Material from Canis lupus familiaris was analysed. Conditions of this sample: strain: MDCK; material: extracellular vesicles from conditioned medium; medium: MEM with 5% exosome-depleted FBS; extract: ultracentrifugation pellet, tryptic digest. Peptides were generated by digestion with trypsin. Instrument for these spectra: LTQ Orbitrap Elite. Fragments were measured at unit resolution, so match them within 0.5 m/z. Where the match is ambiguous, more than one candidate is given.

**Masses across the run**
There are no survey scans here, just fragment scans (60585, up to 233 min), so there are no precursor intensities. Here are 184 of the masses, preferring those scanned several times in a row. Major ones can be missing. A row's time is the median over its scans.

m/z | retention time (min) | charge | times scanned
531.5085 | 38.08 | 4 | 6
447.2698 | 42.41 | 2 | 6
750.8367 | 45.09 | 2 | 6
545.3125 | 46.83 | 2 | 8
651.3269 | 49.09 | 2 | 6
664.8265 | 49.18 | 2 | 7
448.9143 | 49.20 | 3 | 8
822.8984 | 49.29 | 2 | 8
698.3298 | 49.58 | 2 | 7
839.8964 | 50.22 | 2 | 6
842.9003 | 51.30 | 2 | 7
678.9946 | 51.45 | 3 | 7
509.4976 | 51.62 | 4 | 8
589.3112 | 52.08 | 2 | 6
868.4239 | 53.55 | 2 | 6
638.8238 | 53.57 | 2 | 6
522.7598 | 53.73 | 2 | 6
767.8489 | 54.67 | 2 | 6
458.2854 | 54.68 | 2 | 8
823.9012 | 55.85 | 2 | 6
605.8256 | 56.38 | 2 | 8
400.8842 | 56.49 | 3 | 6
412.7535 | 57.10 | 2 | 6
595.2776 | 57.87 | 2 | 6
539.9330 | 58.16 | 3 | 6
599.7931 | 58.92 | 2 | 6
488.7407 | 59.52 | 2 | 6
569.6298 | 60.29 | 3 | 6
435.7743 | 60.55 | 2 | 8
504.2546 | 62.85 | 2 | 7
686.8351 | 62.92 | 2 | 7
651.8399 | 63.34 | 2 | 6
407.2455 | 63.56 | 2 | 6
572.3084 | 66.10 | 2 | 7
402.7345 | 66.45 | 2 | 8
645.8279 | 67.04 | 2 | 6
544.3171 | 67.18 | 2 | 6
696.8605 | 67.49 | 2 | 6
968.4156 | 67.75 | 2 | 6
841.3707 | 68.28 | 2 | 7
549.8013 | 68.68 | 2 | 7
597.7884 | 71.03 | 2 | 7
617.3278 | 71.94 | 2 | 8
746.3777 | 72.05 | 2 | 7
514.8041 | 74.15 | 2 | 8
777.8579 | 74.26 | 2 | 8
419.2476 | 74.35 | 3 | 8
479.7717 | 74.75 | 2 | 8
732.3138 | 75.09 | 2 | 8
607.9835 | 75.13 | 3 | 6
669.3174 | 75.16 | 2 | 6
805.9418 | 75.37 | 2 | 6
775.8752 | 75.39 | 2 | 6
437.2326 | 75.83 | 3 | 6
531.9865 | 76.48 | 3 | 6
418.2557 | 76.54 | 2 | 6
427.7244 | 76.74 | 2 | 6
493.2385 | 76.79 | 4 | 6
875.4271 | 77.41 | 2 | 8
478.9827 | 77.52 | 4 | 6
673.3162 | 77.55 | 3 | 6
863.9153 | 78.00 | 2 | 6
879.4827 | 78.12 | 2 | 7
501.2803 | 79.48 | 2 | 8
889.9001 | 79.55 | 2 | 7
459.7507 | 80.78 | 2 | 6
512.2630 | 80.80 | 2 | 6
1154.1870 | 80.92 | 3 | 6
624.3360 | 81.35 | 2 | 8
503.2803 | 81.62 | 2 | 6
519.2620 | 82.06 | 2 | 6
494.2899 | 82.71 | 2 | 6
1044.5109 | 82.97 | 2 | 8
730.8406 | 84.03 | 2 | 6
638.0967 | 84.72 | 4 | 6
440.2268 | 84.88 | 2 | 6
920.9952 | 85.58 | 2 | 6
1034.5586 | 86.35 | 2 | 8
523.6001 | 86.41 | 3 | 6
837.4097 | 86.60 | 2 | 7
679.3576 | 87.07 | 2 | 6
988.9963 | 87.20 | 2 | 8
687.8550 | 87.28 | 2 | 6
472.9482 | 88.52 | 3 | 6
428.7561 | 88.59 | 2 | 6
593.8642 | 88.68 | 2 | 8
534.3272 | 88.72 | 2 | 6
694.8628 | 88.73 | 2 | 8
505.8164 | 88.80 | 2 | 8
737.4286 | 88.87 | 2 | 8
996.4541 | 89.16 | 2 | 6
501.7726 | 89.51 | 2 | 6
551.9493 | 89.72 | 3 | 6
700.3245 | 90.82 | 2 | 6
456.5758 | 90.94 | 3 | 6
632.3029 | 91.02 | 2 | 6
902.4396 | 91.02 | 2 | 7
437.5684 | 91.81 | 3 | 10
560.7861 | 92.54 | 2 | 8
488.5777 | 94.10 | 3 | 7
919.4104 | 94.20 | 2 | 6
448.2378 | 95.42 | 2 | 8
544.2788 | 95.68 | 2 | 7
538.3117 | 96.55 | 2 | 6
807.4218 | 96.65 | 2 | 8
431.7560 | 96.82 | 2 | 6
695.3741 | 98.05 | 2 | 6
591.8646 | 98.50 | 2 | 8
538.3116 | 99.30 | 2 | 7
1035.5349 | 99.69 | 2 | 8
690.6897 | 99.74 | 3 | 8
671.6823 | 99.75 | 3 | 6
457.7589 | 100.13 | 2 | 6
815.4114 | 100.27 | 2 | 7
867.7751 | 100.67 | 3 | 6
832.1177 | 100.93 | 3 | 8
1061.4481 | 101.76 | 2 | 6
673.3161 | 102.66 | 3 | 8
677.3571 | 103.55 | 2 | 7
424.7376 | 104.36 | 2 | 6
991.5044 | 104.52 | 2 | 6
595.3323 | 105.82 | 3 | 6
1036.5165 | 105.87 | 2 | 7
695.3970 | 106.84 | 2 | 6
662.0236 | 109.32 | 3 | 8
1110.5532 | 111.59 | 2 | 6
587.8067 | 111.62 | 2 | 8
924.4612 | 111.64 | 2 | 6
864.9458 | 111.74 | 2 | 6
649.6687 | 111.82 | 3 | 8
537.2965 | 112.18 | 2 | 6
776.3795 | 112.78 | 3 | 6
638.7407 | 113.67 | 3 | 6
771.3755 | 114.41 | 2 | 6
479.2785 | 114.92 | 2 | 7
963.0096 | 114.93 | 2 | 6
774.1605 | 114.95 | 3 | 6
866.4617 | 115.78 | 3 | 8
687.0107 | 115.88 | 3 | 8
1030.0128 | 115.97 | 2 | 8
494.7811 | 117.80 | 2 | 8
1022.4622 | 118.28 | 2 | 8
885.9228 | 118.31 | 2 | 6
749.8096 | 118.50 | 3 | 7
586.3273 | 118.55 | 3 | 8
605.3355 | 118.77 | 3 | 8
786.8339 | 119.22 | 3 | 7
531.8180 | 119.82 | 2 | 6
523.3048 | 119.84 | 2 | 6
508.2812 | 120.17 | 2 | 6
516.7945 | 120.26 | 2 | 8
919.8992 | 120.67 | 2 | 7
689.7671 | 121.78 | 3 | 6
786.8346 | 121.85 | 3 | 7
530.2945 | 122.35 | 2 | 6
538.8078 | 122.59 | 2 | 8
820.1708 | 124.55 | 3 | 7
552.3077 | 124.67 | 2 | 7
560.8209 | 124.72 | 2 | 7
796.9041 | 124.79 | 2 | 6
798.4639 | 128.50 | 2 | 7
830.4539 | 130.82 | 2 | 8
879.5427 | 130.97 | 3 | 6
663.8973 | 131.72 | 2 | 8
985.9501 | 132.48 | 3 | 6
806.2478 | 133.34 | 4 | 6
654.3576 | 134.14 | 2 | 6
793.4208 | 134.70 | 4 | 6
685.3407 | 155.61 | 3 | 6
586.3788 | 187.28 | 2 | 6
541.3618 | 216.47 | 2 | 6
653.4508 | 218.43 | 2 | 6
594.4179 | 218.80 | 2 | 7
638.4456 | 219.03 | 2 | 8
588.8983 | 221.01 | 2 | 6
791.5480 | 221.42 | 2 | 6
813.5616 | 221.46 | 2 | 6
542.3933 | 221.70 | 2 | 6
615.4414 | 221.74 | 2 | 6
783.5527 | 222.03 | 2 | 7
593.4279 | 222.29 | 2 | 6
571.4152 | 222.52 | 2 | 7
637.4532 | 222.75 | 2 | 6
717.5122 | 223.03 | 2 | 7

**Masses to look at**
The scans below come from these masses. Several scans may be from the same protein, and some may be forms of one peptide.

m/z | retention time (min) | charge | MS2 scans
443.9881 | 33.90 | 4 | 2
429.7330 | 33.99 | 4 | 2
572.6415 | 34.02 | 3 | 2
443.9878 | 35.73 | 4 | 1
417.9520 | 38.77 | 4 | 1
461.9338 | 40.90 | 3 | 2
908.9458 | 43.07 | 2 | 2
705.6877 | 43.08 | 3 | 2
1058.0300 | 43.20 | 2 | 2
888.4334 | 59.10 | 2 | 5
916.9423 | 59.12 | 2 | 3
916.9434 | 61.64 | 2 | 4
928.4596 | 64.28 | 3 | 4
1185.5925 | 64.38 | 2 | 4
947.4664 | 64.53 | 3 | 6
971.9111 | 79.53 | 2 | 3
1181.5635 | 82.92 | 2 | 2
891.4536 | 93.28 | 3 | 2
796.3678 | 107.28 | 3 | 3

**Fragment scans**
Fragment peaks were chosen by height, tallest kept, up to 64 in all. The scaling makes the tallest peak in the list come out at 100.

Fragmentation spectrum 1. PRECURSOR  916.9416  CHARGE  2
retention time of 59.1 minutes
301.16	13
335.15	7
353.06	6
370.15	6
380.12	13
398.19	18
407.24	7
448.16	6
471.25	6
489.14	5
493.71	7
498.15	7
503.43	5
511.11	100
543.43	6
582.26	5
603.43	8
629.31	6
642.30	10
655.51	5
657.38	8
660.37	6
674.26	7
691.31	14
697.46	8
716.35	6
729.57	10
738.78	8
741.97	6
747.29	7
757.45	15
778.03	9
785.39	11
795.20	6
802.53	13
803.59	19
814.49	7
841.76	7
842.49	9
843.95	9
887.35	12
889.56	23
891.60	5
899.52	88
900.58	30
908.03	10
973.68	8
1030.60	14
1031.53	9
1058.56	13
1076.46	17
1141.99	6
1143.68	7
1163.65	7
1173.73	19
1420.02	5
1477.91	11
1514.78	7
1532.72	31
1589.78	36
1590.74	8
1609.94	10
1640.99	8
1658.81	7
Annotation: no ion series assigned
Ranked matches: unassigned

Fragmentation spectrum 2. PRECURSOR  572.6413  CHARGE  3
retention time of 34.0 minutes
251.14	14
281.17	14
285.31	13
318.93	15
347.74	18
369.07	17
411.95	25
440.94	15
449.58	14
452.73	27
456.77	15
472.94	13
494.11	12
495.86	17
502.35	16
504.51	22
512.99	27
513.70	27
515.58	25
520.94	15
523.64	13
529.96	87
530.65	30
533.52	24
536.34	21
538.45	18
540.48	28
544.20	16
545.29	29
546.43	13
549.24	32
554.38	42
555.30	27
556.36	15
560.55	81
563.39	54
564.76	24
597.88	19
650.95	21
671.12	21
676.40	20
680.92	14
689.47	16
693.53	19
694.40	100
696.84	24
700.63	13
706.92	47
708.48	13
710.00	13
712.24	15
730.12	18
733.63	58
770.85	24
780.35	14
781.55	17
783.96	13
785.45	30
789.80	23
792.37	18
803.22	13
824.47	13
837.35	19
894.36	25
Annotation: y5 at 540.48; y7 at 694.40; y8^2 at 411.95; y14^2 at 733.63; b2 at 251.14; b7 at 837.35; b8 at 894.36; b10^2 at 560.55; b15^2 at 785.45
Ranked matches:
1. HLLDNDEGKPGKPPAK	near certain, 99%
From: Calpastatin (CAST, A0A8C0N720)

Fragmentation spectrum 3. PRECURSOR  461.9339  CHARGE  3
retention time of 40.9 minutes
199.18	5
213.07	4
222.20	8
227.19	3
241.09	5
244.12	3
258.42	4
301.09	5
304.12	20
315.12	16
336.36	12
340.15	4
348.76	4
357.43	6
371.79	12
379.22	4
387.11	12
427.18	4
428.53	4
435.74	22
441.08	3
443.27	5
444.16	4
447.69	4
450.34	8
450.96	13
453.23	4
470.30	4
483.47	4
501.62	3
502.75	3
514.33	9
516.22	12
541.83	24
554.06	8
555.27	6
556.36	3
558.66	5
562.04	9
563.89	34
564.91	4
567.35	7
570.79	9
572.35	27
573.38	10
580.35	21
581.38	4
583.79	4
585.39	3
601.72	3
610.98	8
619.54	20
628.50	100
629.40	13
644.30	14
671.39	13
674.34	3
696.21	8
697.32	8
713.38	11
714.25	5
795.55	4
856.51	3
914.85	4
Annotation: y2 at 244.12; y3 at 315.12; y4 at 443.27; y5 at 572.35; y6 at 671.39; y6^2 at 336.36; y9^2 at 514.33; y10^2 at 563.89; y11^2 at 628.50; b4 at 470.30; b6 at 713.38; b10^2 at 570.79; b2-NH3 at 241.09; b3-NH3 at 340.15; b4-NH3 at 453.23; b5-NH3 at 567.35; b10-H2O^2 at 562.04; b11^2 or y11-H2O^2 at 619.54; y5 13C at 573.38; b6 13C at 714.25
Ranked matches:
1. KEVINEVEKAPK	near certain, 99%
From: non-specific serine/threonine protein kinase (SLK, A0A8C0P9J7)

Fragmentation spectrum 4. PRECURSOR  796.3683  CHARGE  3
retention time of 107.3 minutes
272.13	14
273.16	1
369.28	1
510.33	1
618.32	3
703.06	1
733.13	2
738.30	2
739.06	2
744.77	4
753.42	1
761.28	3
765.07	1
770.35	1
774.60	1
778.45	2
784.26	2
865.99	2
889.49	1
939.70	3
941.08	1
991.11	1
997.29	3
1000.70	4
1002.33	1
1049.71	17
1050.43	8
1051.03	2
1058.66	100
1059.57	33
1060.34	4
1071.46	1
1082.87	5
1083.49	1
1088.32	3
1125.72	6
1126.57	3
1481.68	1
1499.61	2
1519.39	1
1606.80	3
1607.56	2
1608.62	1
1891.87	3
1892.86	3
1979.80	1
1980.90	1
Annotation: y2 at 272.13; y17^2 at 939.70; y18^2 at 997.29; y21^2 at 1125.72; b10 at 1071.46; b20^2 at 1058.66; b20-H2O^2 at 1049.71; b20-NH3^2 at 1050.43
Ranked matches:
1. HSAVDFGDLEQLADSGSDRDPR	very likely, 90%
From: Caveolin-2 (CAV2, O46550)

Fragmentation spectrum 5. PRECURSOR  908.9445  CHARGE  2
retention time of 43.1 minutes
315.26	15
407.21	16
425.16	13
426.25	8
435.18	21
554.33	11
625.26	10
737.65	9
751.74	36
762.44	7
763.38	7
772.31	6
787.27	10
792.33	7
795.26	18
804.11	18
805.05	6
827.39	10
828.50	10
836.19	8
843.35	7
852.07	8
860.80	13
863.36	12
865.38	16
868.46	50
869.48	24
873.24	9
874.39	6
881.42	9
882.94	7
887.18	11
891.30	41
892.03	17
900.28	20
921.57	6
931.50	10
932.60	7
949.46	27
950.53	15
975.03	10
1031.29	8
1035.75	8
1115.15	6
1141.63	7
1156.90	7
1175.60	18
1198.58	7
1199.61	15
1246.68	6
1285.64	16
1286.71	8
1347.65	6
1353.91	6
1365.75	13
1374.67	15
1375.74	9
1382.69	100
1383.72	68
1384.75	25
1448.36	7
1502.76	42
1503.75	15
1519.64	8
Annotation: y3 at 315.26; y8 at 868.46; y11 at 1141.63; y12 at 1198.58; y13 at 1285.64; y14 at 1382.69; y15 at 1519.64; y16^2 at 804.11; b4 at 435.18; b8 at 763.38; b10 at 949.46; b12 at 1175.60; b13 at 1246.68; b14 at 1374.67; b15 at 1502.76; y5-NH3 at 554.33; y6-NH3 at 625.26; y14-NH3 at 1365.75; b10-H2O at 931.50; a4 at 407.21; a10 at 921.57; b15^2 or y15-H2O^2 at 751.74; parent-H2O^2 at 900.28; y8 13C at 869.48; b10-H2O 13C at 932.60; b10 13C at 950.53; y13 13C at 1286.71; b14 13C at 1375.74; y14 13C at 1383.72; b15 13C at 1503.75
Ranked matches:
1. PLSHPSGSGEPEAQQPAK	near certain, 99%
From: Annexin (A0A8C0SH89)

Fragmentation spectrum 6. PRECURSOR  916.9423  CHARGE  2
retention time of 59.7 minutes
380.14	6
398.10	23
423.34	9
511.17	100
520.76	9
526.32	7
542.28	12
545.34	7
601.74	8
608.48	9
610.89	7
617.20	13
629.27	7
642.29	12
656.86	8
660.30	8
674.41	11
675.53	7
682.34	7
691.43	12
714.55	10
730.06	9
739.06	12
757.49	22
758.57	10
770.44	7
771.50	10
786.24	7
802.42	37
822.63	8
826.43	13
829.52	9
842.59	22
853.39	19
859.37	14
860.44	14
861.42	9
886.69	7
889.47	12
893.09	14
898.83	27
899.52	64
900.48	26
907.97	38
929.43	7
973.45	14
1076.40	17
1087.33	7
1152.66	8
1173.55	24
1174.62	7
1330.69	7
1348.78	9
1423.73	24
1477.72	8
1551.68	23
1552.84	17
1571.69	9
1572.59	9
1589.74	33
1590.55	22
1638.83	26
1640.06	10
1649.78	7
Annotation: y7 at 757.49; y9 at 973.45; y11 at 1173.55; y13 at 1423.73; y14 at 1551.68; y15 at 1638.83; b5 at 660.30; b7 at 860.44; b9 at 1076.40; b11^2 at 610.89; b13^2 at 739.06; b14 at 1589.74; y6-H2O at 682.34; b5-H2O at 642.29; b8-H2O at 929.43; b11-H2O^2 at 601.74; b12-H2O at 1330.69; b14-H2O at 1571.69; parent-H2O^2 at 907.97; y7 13C at 758.57; b7 13C at 861.42; y11 13C at 1174.62; y14 13C at 1552.84; b14-H2O 13C at 1572.59; b14 13C at 1590.55
Ranked matches:
1. (+57.02)-HSQSYSLSEGSQQLPK	toss-up, 55%
2. H(+57.02)SQSYSLSEGSQQLPK	long shot, 35%
From: Annexin (A0A8C0SH89)

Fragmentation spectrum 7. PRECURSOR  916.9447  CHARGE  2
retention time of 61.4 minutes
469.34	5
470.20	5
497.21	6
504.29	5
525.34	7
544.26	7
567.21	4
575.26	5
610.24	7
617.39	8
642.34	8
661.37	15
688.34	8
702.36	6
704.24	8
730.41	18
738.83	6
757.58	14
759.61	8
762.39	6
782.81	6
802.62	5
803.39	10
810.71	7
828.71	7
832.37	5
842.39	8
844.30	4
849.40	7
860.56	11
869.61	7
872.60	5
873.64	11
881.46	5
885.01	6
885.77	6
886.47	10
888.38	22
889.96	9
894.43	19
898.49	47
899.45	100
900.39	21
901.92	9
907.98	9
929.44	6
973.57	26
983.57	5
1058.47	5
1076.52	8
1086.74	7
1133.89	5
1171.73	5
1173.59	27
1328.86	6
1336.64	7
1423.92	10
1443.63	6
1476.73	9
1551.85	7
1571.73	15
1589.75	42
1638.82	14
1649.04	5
Annotation: y7 at 757.58; y8 at 886.47; y9 at 973.57; y10 at 1086.74; y11 at 1173.59; y12 at 1336.64; y13 at 1423.92; y14 at 1551.85; y15 at 1638.82; b4 at 497.21; b7 at 860.56; b9 at 1076.52; b13 at 1476.73; b14 at 1589.75; y8-NH3 at 869.61; b5-H2O at 642.34; b6-NH3 at 730.41; b7-H2O at 842.39; b8-H2O at 929.44; b9-H2O at 1058.47; b14-H2O at 1571.73; a4 at 469.34; a7 at 832.37; parent-H2O^2 at 907.98
Ranked matches:
1. (+57.02)-HSQSYSLSEGSQQLPK	likely, 65%
2. H(+57.02)SQSYSLSEGSQQLPK	long shot, 25%
From: Annexin (A0A8C0SH89)

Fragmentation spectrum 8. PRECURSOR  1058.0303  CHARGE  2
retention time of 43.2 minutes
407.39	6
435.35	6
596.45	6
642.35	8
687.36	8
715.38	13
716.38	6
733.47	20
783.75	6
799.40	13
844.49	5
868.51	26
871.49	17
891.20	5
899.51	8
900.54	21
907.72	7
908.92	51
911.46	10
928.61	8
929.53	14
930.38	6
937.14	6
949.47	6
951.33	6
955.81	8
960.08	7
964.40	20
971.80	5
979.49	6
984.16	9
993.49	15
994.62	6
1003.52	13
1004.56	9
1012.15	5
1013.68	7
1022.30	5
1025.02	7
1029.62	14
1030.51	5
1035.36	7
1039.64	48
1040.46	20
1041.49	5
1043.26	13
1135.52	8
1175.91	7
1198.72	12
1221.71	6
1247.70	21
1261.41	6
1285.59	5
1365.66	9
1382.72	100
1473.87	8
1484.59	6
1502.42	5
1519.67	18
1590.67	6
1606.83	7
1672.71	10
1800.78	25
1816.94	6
Against scan 5, this peptide measures about 298.17 Da heavier. Shared peaks include scan 5's y8, y12, y13, y14 and y15. Shifted by that mass: that scan's b4 to 733.47 (b7 here), b10 to 1247.70 (b13 here), b12 to 1473.87 (b15 here), b14 to 1672.71 (b17 here), b15 to 1800.78 (b18 here).
Annotation: y6 at 642.35; y8 at 868.51; y12 at 1198.72; y13 at 1285.59; y14 at 1382.72; y15 at 1519.67; y16 at 1606.83; y18 at 1816.94; y18^2 at 908.92; b6 at 596.45; b7 at 733.47; b13 at 1247.70; b15 at 1473.87; b17 at 1672.71; b18 at 1800.78; y9-H2O at 979.49; y14-NH3 at 1365.66; y20-H2O^2 at 1013.68; b7-H2O at 715.38; b9-H2O at 899.51; b9-NH3 at 900.54
Ranked matches:
1. AVQPLSHPSGSGEPEAQQPAK	near certain, 99%
From: Annexin (A0A8C0SH89)

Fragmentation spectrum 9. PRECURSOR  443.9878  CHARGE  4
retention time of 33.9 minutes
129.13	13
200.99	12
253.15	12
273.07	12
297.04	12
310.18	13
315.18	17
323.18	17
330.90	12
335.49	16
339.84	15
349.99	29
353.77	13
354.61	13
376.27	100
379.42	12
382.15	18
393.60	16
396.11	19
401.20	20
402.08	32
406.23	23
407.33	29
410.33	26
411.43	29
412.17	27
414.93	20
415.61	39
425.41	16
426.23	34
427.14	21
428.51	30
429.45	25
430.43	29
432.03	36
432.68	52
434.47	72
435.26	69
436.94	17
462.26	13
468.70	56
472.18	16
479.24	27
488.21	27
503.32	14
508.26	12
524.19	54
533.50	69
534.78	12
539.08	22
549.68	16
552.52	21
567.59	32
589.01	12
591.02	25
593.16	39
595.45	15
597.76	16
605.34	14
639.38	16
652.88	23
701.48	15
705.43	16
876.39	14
Annotation: y3 at 315.18; y4 at 412.17; y7^2 at 376.27; y9^2 at 468.70; y10^2 at 533.50; y11^2 at 591.02; y13^2 at 705.43; b4 at 479.24; b5 at 593.16; b11^2 at 589.01; y3-H2O or b5^2 at 297.04
Ranked matches:
1. HLLDNDEGKPGK(+57.02)PPAK	likely, 70%
From: Calpastatin (CAST, A0A8C0N720), if the peptide is right

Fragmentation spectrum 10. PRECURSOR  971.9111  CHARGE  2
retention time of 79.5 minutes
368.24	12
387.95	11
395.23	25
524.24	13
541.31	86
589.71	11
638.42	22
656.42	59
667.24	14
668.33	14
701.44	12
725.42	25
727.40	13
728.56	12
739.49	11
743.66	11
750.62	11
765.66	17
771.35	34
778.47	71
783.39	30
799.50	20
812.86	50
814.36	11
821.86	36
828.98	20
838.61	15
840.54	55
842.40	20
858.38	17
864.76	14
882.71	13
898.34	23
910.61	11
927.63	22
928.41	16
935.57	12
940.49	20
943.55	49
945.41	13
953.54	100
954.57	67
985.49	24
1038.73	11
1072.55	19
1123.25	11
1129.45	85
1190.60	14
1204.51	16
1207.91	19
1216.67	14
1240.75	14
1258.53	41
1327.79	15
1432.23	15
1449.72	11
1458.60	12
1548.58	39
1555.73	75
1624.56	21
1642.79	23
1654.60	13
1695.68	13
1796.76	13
Annotation: y3 at 395.23; y6 at 783.39; y7 at 898.34; y8 at 985.49; y9 at 1072.55; y10 at 1129.45; y11 at 1258.53; y13 at 1458.60; y14 at 1555.73; y14^2 at 778.47; y15 at 1642.79; y15^2 at 821.86; b7 at 814.36; b14 at 1548.58; b15 at 1695.68; b16 at 1796.76; y15-H2O^2 at 812.86; b6-H2O at 667.24
Ranked matches:
1. WNSPAEEGSSDC(+57.02)EVFTK	near certain, 99%
From: Heat shock 70 kDa protein 4 (HSPA4, Q2TFN9)

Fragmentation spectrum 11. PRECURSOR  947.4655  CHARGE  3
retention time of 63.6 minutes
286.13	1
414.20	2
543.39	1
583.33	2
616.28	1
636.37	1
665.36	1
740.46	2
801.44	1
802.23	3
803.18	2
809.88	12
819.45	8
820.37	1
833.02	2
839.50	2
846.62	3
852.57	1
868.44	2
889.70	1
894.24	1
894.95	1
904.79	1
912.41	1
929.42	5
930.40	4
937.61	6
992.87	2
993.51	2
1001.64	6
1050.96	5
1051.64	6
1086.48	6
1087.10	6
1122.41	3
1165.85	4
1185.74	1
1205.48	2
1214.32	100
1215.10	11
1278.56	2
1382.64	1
Annotation: y8 at 868.44; y14 at 1382.64; y18^2 at 937.61; y19^2 at 1001.64; y20^2 at 1050.96; y21^2 at 1086.48; y22^2 at 1122.41; y23^2 at 1165.85; y24^2 at 1214.32; y24^3 at 809.88; b8 at 740.46
Ranked matches:
1. GDIQPSAAVQPLSH(+57.02)PSGSGEPEAQQPAK	long shot, 35%
From: Annexin (A0A8C0SH89), if the peptide is right

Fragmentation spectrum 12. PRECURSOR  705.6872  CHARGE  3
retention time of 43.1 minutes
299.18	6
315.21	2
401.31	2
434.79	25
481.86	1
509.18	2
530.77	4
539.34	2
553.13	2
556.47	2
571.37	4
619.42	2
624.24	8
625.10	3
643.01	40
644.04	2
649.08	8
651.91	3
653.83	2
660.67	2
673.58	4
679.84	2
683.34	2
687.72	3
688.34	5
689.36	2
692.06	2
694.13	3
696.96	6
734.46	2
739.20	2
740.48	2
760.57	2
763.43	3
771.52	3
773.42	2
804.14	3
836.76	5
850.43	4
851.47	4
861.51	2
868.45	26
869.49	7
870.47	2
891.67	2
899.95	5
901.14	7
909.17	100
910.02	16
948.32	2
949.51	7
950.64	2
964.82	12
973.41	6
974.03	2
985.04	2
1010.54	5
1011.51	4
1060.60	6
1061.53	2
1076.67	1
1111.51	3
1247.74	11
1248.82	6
The same neutral mass as scan 8, in a different charge state and at about the same time. Recurring here: that scan's b13, y8 and y18^2.
Annotation: y7 at 771.52; y8 at 868.45; y8^2 at 434.79; y16^2 at 804.14; y18^2 at 909.17; y19^3 at 649.08; b3 at 299.18; b5 at 509.18; b13 at 1247.74; b18^2 at 901.14; b19^2 at 949.51; b20^2 at 985.04; y8-H2O at 850.43; y19-NH3^2 at 964.82; b13^2 or y6-H2O at 624.24; y13^2 or y19-H2O^3 at 643.01; y8 13C at 869.49; b13 13C at 1248.82
Ranked matches:
1. AVQPLSHPSGSGEPEAQQPAK	near certain, 99%
From: Annexin (A0A8C0SH89)

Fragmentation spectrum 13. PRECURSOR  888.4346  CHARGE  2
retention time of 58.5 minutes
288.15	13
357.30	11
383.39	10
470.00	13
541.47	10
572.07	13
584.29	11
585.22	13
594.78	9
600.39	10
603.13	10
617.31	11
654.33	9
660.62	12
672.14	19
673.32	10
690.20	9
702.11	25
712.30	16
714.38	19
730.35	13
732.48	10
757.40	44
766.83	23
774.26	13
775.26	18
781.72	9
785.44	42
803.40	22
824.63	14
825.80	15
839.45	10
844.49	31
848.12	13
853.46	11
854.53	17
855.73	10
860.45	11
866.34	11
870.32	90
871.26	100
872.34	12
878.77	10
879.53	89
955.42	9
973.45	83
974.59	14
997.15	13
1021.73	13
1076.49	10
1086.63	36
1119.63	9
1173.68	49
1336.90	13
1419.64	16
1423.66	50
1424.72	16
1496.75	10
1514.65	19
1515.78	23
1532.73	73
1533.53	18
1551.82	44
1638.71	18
Annotation: y3 at 357.30; y7 at 757.40; y9 at 973.45; y10 at 1086.63; y11 at 1173.68; y13 at 1423.66; y13^2 at 712.30; y14 at 1551.82; y15 at 1638.71; b5 at 603.13; b6 at 690.20; b7 at 803.40; b10 at 1076.49; b13 at 1419.64; b14 at 1532.73; b14^2 at 766.83; b5-H2O at 585.22; b7-H2O at 785.44; b14-H2O at 1514.65; b14-NH3 at 1515.78; parent-H2O^2 at 879.53; y9 13C at 974.59; y13 13C at 1424.72; b14 13C at 1533.53
Ranked matches:
1. HSQSYSLSEGSQQLPK	near certain, 99%
From: Annexin (A0A8C0SH89)

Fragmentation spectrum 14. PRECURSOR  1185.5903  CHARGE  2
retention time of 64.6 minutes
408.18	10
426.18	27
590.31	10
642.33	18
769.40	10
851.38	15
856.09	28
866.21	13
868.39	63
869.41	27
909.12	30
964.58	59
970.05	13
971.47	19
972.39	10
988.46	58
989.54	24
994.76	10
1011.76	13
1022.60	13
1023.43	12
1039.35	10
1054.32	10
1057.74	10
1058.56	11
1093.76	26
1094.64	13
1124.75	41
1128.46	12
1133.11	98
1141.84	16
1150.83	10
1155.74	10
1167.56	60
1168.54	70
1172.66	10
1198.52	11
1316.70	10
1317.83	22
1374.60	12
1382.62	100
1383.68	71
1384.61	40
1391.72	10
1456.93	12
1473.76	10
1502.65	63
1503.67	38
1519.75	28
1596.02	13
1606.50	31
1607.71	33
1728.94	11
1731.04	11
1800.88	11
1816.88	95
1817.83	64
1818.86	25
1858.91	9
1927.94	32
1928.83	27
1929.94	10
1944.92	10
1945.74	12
Compared with scan 8, the neutral mass is about 255.12 Da heavier. The peaks in common include that scan's y6, y8, y12, y14, y15, y16, y18 and y18^2. Shifted by that mass: that scan's b6 to 851.38 (b9 here), b7 to 988.46 (b10 here), b13 to 1502.65 (b16 here), b17 to 1927.94 (b20 here).
Annotation: y6 at 642.33; y8 at 868.39; y10 at 1054.32; y12 at 1198.52; y14 at 1382.62; y15 at 1519.75; y16 at 1606.50; y18 at 1816.88; y18^2 at 909.12; y19 at 1944.92; y20^2 at 1022.60; y22^2 at 1093.76; b5 at 426.18; b9 at 851.38; b10 at 988.46; b12 at 1172.66; b14 at 1316.70; b16 at 1502.65; b20 at 1927.94; b20^2 at 964.58; b5-H2O at 408.18; b10-NH3 at 971.47; y8 13C at 869.41; b10-NH3 13C at 972.39; b10 13C at 989.54; y14 13C at 1383.68; b16 13C at 1503.67; y18 13C at 1817.83; b20 13C at 1928.83; y19 13C at 1945.74
Ranked matches:
1. PSAAVQPLSHPSGSGEPEAQQPAK	near certain, 99%
From: Annexin (A0A8C0SH89)

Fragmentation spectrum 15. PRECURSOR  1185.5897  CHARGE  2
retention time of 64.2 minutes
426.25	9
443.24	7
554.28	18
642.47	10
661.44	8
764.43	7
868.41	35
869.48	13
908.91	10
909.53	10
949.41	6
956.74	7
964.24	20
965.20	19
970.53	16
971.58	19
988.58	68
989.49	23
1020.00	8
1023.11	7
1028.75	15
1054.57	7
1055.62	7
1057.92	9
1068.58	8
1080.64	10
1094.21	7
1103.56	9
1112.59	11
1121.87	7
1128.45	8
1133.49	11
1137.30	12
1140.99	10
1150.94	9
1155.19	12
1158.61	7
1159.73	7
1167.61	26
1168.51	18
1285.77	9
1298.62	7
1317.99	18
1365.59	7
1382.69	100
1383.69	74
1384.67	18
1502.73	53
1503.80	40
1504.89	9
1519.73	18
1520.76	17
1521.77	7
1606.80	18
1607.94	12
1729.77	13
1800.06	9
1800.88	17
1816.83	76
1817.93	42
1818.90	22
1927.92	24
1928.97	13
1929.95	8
The same precursor as scan 14 and at about the same time. The peaks in common include that scan's y6, y8, y10, y14, y15, y16, y18 and y18^2.
Annotation: y4 at 443.24; y6 at 642.47; y8 at 868.41; y10 at 1054.57; y13 at 1285.77; y14 at 1382.69; y15 at 1519.73; y16 at 1606.80; y18 at 1816.83; y18^2 at 908.91; y23^2 at 1137.30; b5 at 426.25; b6 at 554.28; b8 at 764.43; b10 at 988.58; b16 at 1502.73; b20 at 1927.92; b21^2 at 1028.75; b23^2 at 1112.59; y14-NH3 at 1365.59; b10-H2O at 970.53; b10-NH3 at 971.58; b11-NH3 at 1068.58; b14-H2O at 1298.62; y8 13C at 869.48; b10 13C at 989.49; y14 13C at 1383.69; b16 13C at 1503.80; y15 13C at 1520.76; y16 13C at 1607.94; y18 13C at 1817.93; b20 13C at 1928.97
Ranked matches:
1. PSAAVQPLSHPSGSGEPEAQQPAK	near certain, 99%
From: Annexin (A0A8C0SH89)

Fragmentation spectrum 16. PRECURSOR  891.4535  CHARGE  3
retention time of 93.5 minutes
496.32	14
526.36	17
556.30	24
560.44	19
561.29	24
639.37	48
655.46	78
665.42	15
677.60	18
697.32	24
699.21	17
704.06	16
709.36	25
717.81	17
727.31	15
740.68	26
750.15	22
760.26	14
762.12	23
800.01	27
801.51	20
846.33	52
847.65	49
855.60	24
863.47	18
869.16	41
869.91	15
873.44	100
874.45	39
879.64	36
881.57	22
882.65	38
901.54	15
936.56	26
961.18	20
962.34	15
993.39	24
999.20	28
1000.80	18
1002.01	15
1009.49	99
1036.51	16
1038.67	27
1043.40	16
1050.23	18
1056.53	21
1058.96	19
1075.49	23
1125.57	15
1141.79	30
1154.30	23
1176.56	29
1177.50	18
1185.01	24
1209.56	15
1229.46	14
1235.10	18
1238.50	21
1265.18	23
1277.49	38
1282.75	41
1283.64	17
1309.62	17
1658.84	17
Annotation: y5 at 561.29; y8 at 846.33; y10 at 1075.49; y11 at 1176.56; y12 at 1277.49; y12^2 at 639.37; y13^2 at 704.06; y17^2 at 869.16; y19^2 at 961.18; y20^2 at 1009.49; y21^2 at 1058.96; b5 at 556.30; b6 at 655.46; b9 at 936.56; b10 at 993.39; b12 at 1209.56; b20^2 at 999.20; b21^2 at 1056.53; b23^2 at 1141.79; b24^2 at 1185.01; y11 13C at 1177.50
Ranked matches:
1. (+57.02)-VDKGVVPLAGTDGETTTQGLDGLSER	toss-up, 55%
2. VDK(+57.02)GVVPLAGTDGETTTQGLDGLSER	long shot, 15%
From: Fructose-bisphosphate aldolase (ALDOC, A0A8C0Z329), if the peptide is right

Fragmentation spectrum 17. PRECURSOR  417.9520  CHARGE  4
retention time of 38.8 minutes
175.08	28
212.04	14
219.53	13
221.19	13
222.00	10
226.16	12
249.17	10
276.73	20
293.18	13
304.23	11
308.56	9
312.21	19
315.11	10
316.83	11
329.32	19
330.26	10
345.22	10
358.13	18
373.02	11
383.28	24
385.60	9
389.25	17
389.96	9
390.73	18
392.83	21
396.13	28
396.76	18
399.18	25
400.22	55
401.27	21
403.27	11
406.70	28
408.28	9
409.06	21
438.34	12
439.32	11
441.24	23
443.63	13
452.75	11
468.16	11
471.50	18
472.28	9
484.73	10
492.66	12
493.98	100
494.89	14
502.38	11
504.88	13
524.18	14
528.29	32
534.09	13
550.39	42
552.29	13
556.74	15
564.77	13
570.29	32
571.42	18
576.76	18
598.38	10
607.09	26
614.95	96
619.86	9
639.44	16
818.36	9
Annotation: y1 at 175.08; y2 at 312.21; y3 at 441.24; y4 at 570.29; y8^2 at 528.29; y9^2 at 556.74; b9^2 at 493.98; b10^2 at 550.39; b11^2 at 614.95
Ranked matches:
1. (+57.02)-HAFSGGRDTIEEHR	likely, 65%
From: Tryptophan--tRNA ligase, cytoplasmic (WARS1, A0A8C0MJL8), if the peptide is right

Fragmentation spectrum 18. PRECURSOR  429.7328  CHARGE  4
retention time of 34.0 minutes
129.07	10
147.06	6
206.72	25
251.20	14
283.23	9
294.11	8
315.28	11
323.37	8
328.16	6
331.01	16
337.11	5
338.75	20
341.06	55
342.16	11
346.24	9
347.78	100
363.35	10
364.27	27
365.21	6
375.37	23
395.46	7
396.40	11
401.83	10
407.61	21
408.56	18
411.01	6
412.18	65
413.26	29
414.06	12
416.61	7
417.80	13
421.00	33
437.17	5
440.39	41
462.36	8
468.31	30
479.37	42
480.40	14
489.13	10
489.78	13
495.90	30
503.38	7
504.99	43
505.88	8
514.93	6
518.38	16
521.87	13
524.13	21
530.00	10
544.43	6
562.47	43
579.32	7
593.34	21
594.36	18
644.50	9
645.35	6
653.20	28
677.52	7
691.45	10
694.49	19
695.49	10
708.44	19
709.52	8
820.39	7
Annotation: y1 at 147.06; y3 at 315.28; y4^2 at 206.72; y7 at 694.49; y7^2 at 347.78; y9^2 at 440.39; y10^2 at 504.99; y11^2 at 562.47; b2 at 251.20; b3 at 364.27; b4 at 479.37; b5 at 593.34; b6 at 708.44; b12^2 at 653.20; b13^3 at 468.31; b3-H2O at 346.24; b7-NH3 at 820.39; y4 or y8^2 at 412.18; b3 13C at 365.21; b4 13C at 480.40; y7 13C at 695.49; b6 13C at 709.52
Ranked matches:
1. HLLDNDEGKPGKPPAK	near certain, 99%
From: Calpastatin (CAST, A0A8C0N720)

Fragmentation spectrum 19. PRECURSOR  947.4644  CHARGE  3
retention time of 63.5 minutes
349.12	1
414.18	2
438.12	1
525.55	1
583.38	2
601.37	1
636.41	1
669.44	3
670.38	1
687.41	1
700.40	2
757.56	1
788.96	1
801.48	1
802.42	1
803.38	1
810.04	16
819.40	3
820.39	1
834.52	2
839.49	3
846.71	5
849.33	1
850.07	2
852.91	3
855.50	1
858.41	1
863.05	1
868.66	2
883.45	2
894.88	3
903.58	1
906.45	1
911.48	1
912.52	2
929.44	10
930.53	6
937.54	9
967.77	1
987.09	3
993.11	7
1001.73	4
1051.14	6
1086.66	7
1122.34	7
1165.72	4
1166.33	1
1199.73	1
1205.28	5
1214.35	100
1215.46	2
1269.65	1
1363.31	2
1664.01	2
Annotation: y8 at 868.66; y18^2 at 937.54; y19^2 at 1001.73; y20^2 at 1051.14; y21^2 at 1086.66; y22^2 at 1122.34; y23^2 at 1165.72; y24^2 at 1214.35; y24^3 at 810.04; b4 at 414.18; b7 at 669.44; b9 at 839.49; b20^2 at 987.09; y18-NH3^2 at 929.44; y24-H2O^2 at 1205.28; b7 13C at 670.38
Ranked matches:
1. GDIQPSAAVQPLSH(+57.02)PSGSGEPEAQQPAK	long shot, 25%
2. GDIQPSAAVQPLSHPSGSGE(+57.02)PEAQQPAK	long shot, 10%
From: Annexin (A0A8C0SH89), if the peptide is right

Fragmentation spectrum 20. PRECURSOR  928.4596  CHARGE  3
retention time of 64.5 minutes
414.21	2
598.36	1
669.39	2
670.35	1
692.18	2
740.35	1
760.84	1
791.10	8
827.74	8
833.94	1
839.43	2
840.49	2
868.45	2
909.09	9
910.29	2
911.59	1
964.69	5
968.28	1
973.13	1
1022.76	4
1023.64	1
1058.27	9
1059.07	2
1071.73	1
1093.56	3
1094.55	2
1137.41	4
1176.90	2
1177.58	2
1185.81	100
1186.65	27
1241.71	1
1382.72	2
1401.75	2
Against scan 14, the neutral mass is about 413.19 Da heavier. Recurring here: scan 14's y18^2, y20^2 and y22^2. Shifted by that mass: that scan's b5 to 839.43 (b9 here), b10 to 1401.75 (b14 here).
Annotation: y18^2 at 909.09; y20^2 at 1022.76; y21^2 at 1058.27; y22^2 at 1093.56; y23^2 at 1137.41; y24^2 at 1185.81; y24^3 at 791.10; b4 at 414.21; b8 at 740.35; b9 at 839.43; b12 at 1177.58; b14 at 1401.75
Ranked matches:
1. GDIQPSAAVQPLSHPSGSGEPEAQQPAK	very likely, 90%
From: Annexin (A0A8C0SH89)

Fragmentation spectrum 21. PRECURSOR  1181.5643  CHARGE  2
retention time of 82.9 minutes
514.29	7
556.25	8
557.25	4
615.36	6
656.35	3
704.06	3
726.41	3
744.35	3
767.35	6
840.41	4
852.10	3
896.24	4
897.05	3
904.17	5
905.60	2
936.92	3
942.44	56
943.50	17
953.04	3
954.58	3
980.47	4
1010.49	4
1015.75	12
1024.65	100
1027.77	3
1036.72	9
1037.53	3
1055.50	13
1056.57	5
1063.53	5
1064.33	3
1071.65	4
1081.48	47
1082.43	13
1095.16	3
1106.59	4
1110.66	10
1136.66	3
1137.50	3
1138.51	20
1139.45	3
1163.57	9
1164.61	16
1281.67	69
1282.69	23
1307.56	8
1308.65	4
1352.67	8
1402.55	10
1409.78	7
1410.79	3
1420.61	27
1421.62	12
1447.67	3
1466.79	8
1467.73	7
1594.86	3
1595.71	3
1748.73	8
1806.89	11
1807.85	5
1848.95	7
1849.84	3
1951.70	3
Annotation: y4 at 514.29; y5 at 615.36; y6 at 744.35; y8 at 942.44; y9 at 1055.50; y11 at 1281.67; y12 at 1352.67; y13 at 1409.78; y14 at 1466.79; y15 at 1594.86; y17 at 1806.89; y17^2 at 904.17; y20^2 at 1024.65; y22^2 at 1110.66; b7 at 556.25; b10 at 896.24; b12 at 1010.49; b13 at 1081.48; b15 at 1307.56; b16 at 1420.61; b20 at 1848.95; y6-H2O at 726.41; y20-H2O^2 at 1015.75; b13-H2O at 1063.53; b16-H2O at 1402.55; b7 13C at 557.25; b10 13C at 897.05; y8 13C at 943.50; y9 13C at 1056.57; b13-H2O 13C at 1064.33; b13 13C at 1082.43; y11 13C at 1282.69; b15 13C at 1308.65; y13 13C at 1410.79; b16 13C at 1421.62; y14 13C at 1467.73; y15 13C at 1595.71; y17 13C at 1807.85; b20 13C at 1849.84
Ranked matches:
1. AAGDPGSPDQGGAPELPTETPIER	near certain, 99%
From: A-kinase anchor protein 2 C-terminal domain-containing protein (A0A8C0P1H9)

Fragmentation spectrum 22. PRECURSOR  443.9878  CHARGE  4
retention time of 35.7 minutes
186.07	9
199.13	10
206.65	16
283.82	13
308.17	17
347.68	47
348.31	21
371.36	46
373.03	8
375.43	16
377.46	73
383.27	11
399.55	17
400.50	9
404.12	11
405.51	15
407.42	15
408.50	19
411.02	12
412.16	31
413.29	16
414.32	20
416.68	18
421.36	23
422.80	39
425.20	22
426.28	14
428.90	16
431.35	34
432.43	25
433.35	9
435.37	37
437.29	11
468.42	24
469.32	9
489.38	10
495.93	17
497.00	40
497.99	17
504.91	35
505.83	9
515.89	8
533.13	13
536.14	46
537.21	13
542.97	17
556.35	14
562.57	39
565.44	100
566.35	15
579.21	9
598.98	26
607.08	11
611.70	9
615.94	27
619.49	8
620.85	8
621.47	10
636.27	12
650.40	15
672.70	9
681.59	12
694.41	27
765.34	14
Annotation: y4 at 412.16; y7 at 694.41; y7^2 at 347.68; y10^2 at 504.91; y11^2 at 562.57; y12^2 at 619.49; b2 at 308.17; b3 at 421.36; b4 at 536.14; b5 at 650.40; b6 at 765.34; b6^2 at 383.27; b12^2 at 681.59; b4 13C at 537.21
Ranked matches:
1. H(+57.02)LLDNDEGKPGKPPAK	toss-up, 40%
2. (+57.02)-HLLDNDEGKPGKPPAK	long shot, 30%
From: Calpastatin (CAST, A0A8C0N720), if the peptide is right

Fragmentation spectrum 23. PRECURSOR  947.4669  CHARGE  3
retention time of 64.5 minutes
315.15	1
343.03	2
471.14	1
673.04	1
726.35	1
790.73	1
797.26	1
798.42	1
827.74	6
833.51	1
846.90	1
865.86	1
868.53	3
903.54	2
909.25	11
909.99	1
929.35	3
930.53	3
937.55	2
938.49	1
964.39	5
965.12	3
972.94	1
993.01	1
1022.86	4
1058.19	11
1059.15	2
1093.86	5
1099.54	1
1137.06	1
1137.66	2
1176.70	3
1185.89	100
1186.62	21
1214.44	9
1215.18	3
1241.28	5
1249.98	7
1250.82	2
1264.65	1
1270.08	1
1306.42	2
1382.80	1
Annotation: y8 at 868.53; y18^2 at 909.25; y20^2 at 1022.86; y21^2 at 1058.19; y22^2 at 1093.86; y24^2 at 1185.89; y25^2 at 1249.98; y26^2 at 1306.42; b3 at 343.03; y24-H2O^2 at 1176.70
Ranked matches:
1. (+57.02)-GDIQPSAAVQPLSHPSGSGEPEAQQPAK	long shot, 35%
From: Annexin (A0A8C0SH89), if the peptide is right

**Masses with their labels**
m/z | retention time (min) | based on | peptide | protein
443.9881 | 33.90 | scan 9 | HLLDNDEGKPGK(+57.02)PPAK (uncertain) | CAST, if the peptide is right
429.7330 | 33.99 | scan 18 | HLLDNDEGKPGKPPAK | CAST
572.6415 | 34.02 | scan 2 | HLLDNDEGKPGKPPAK | CAST
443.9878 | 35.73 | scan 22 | H(+57.02)LLDNDEGKPGKPPAK (only a guess) | CAST, if the peptide is right
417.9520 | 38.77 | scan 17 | (+57.02)-HAFSGGRDTIEEHR (uncertain) | WARS1, if the peptide is right
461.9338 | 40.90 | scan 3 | KEVINEVEKAPK | SLK
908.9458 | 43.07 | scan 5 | PLSHPSGSGEPEAQQPAK | Annexin (A0A8C0SH89)
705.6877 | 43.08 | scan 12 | AVQPLSHPSGSGEPEAQQPAK | Annexin (A0A8C0SH89)
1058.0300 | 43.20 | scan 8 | AVQPLSHPSGSGEPEAQQPAK | Annexin (A0A8C0SH89)
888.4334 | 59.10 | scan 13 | HSQSYSLSEGSQQLPK | Annexin (A0A8C0SH89)
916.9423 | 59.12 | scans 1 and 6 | (+57.02)-HSQSYSLSEGSQQLPK (site uncertain) | Annexin (A0A8C0SH89)
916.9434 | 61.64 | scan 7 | (+57.02)-HSQSYSLSEGSQQLPK (site uncertain) | Annexin (A0A8C0SH89)
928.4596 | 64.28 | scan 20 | GDIQPSAAVQPLSHPSGSGEPEAQQPAK | Annexin (A0A8C0SH89)
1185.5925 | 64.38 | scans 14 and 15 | PSAAVQPLSHPSGSGEPEAQQPAK | Annexin (A0A8C0SH89)
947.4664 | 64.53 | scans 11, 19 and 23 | (+57.02)-GDIQPSAAVQPLSHPSGSGEPEAQQPAK (only a guess) | Annexin (A0A8C0SH89), if the peptide is right
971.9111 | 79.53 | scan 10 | WNSPAEEGSSDC(+57.02)EVFTK | HSPA4
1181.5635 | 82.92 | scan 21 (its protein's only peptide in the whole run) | AAGDPGSPDQGGAPELPTETPIER | A-kinase anchor protein 2 C-terminal domain-containing protein (A0A8C0P1H9) (rests on one peptide)
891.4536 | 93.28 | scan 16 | (+57.02)-VDKGVVPLAGTDGETTTQGLDGLSER (uncertain) | ALDOC, if the peptide is right
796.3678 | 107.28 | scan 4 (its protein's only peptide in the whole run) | HSAVDFGDLEQLADSGSDRDPR | CAV2 (rests on one peptide)

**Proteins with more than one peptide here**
- Scans 5, 6, 7, 8, 12, 13, 14, 15 and 20: 5 peptides of Annexin (A0A8C0SH89). These scans cover residues 5-48 of its 356 residues. Scans 11, 19 and 23 may belong here too.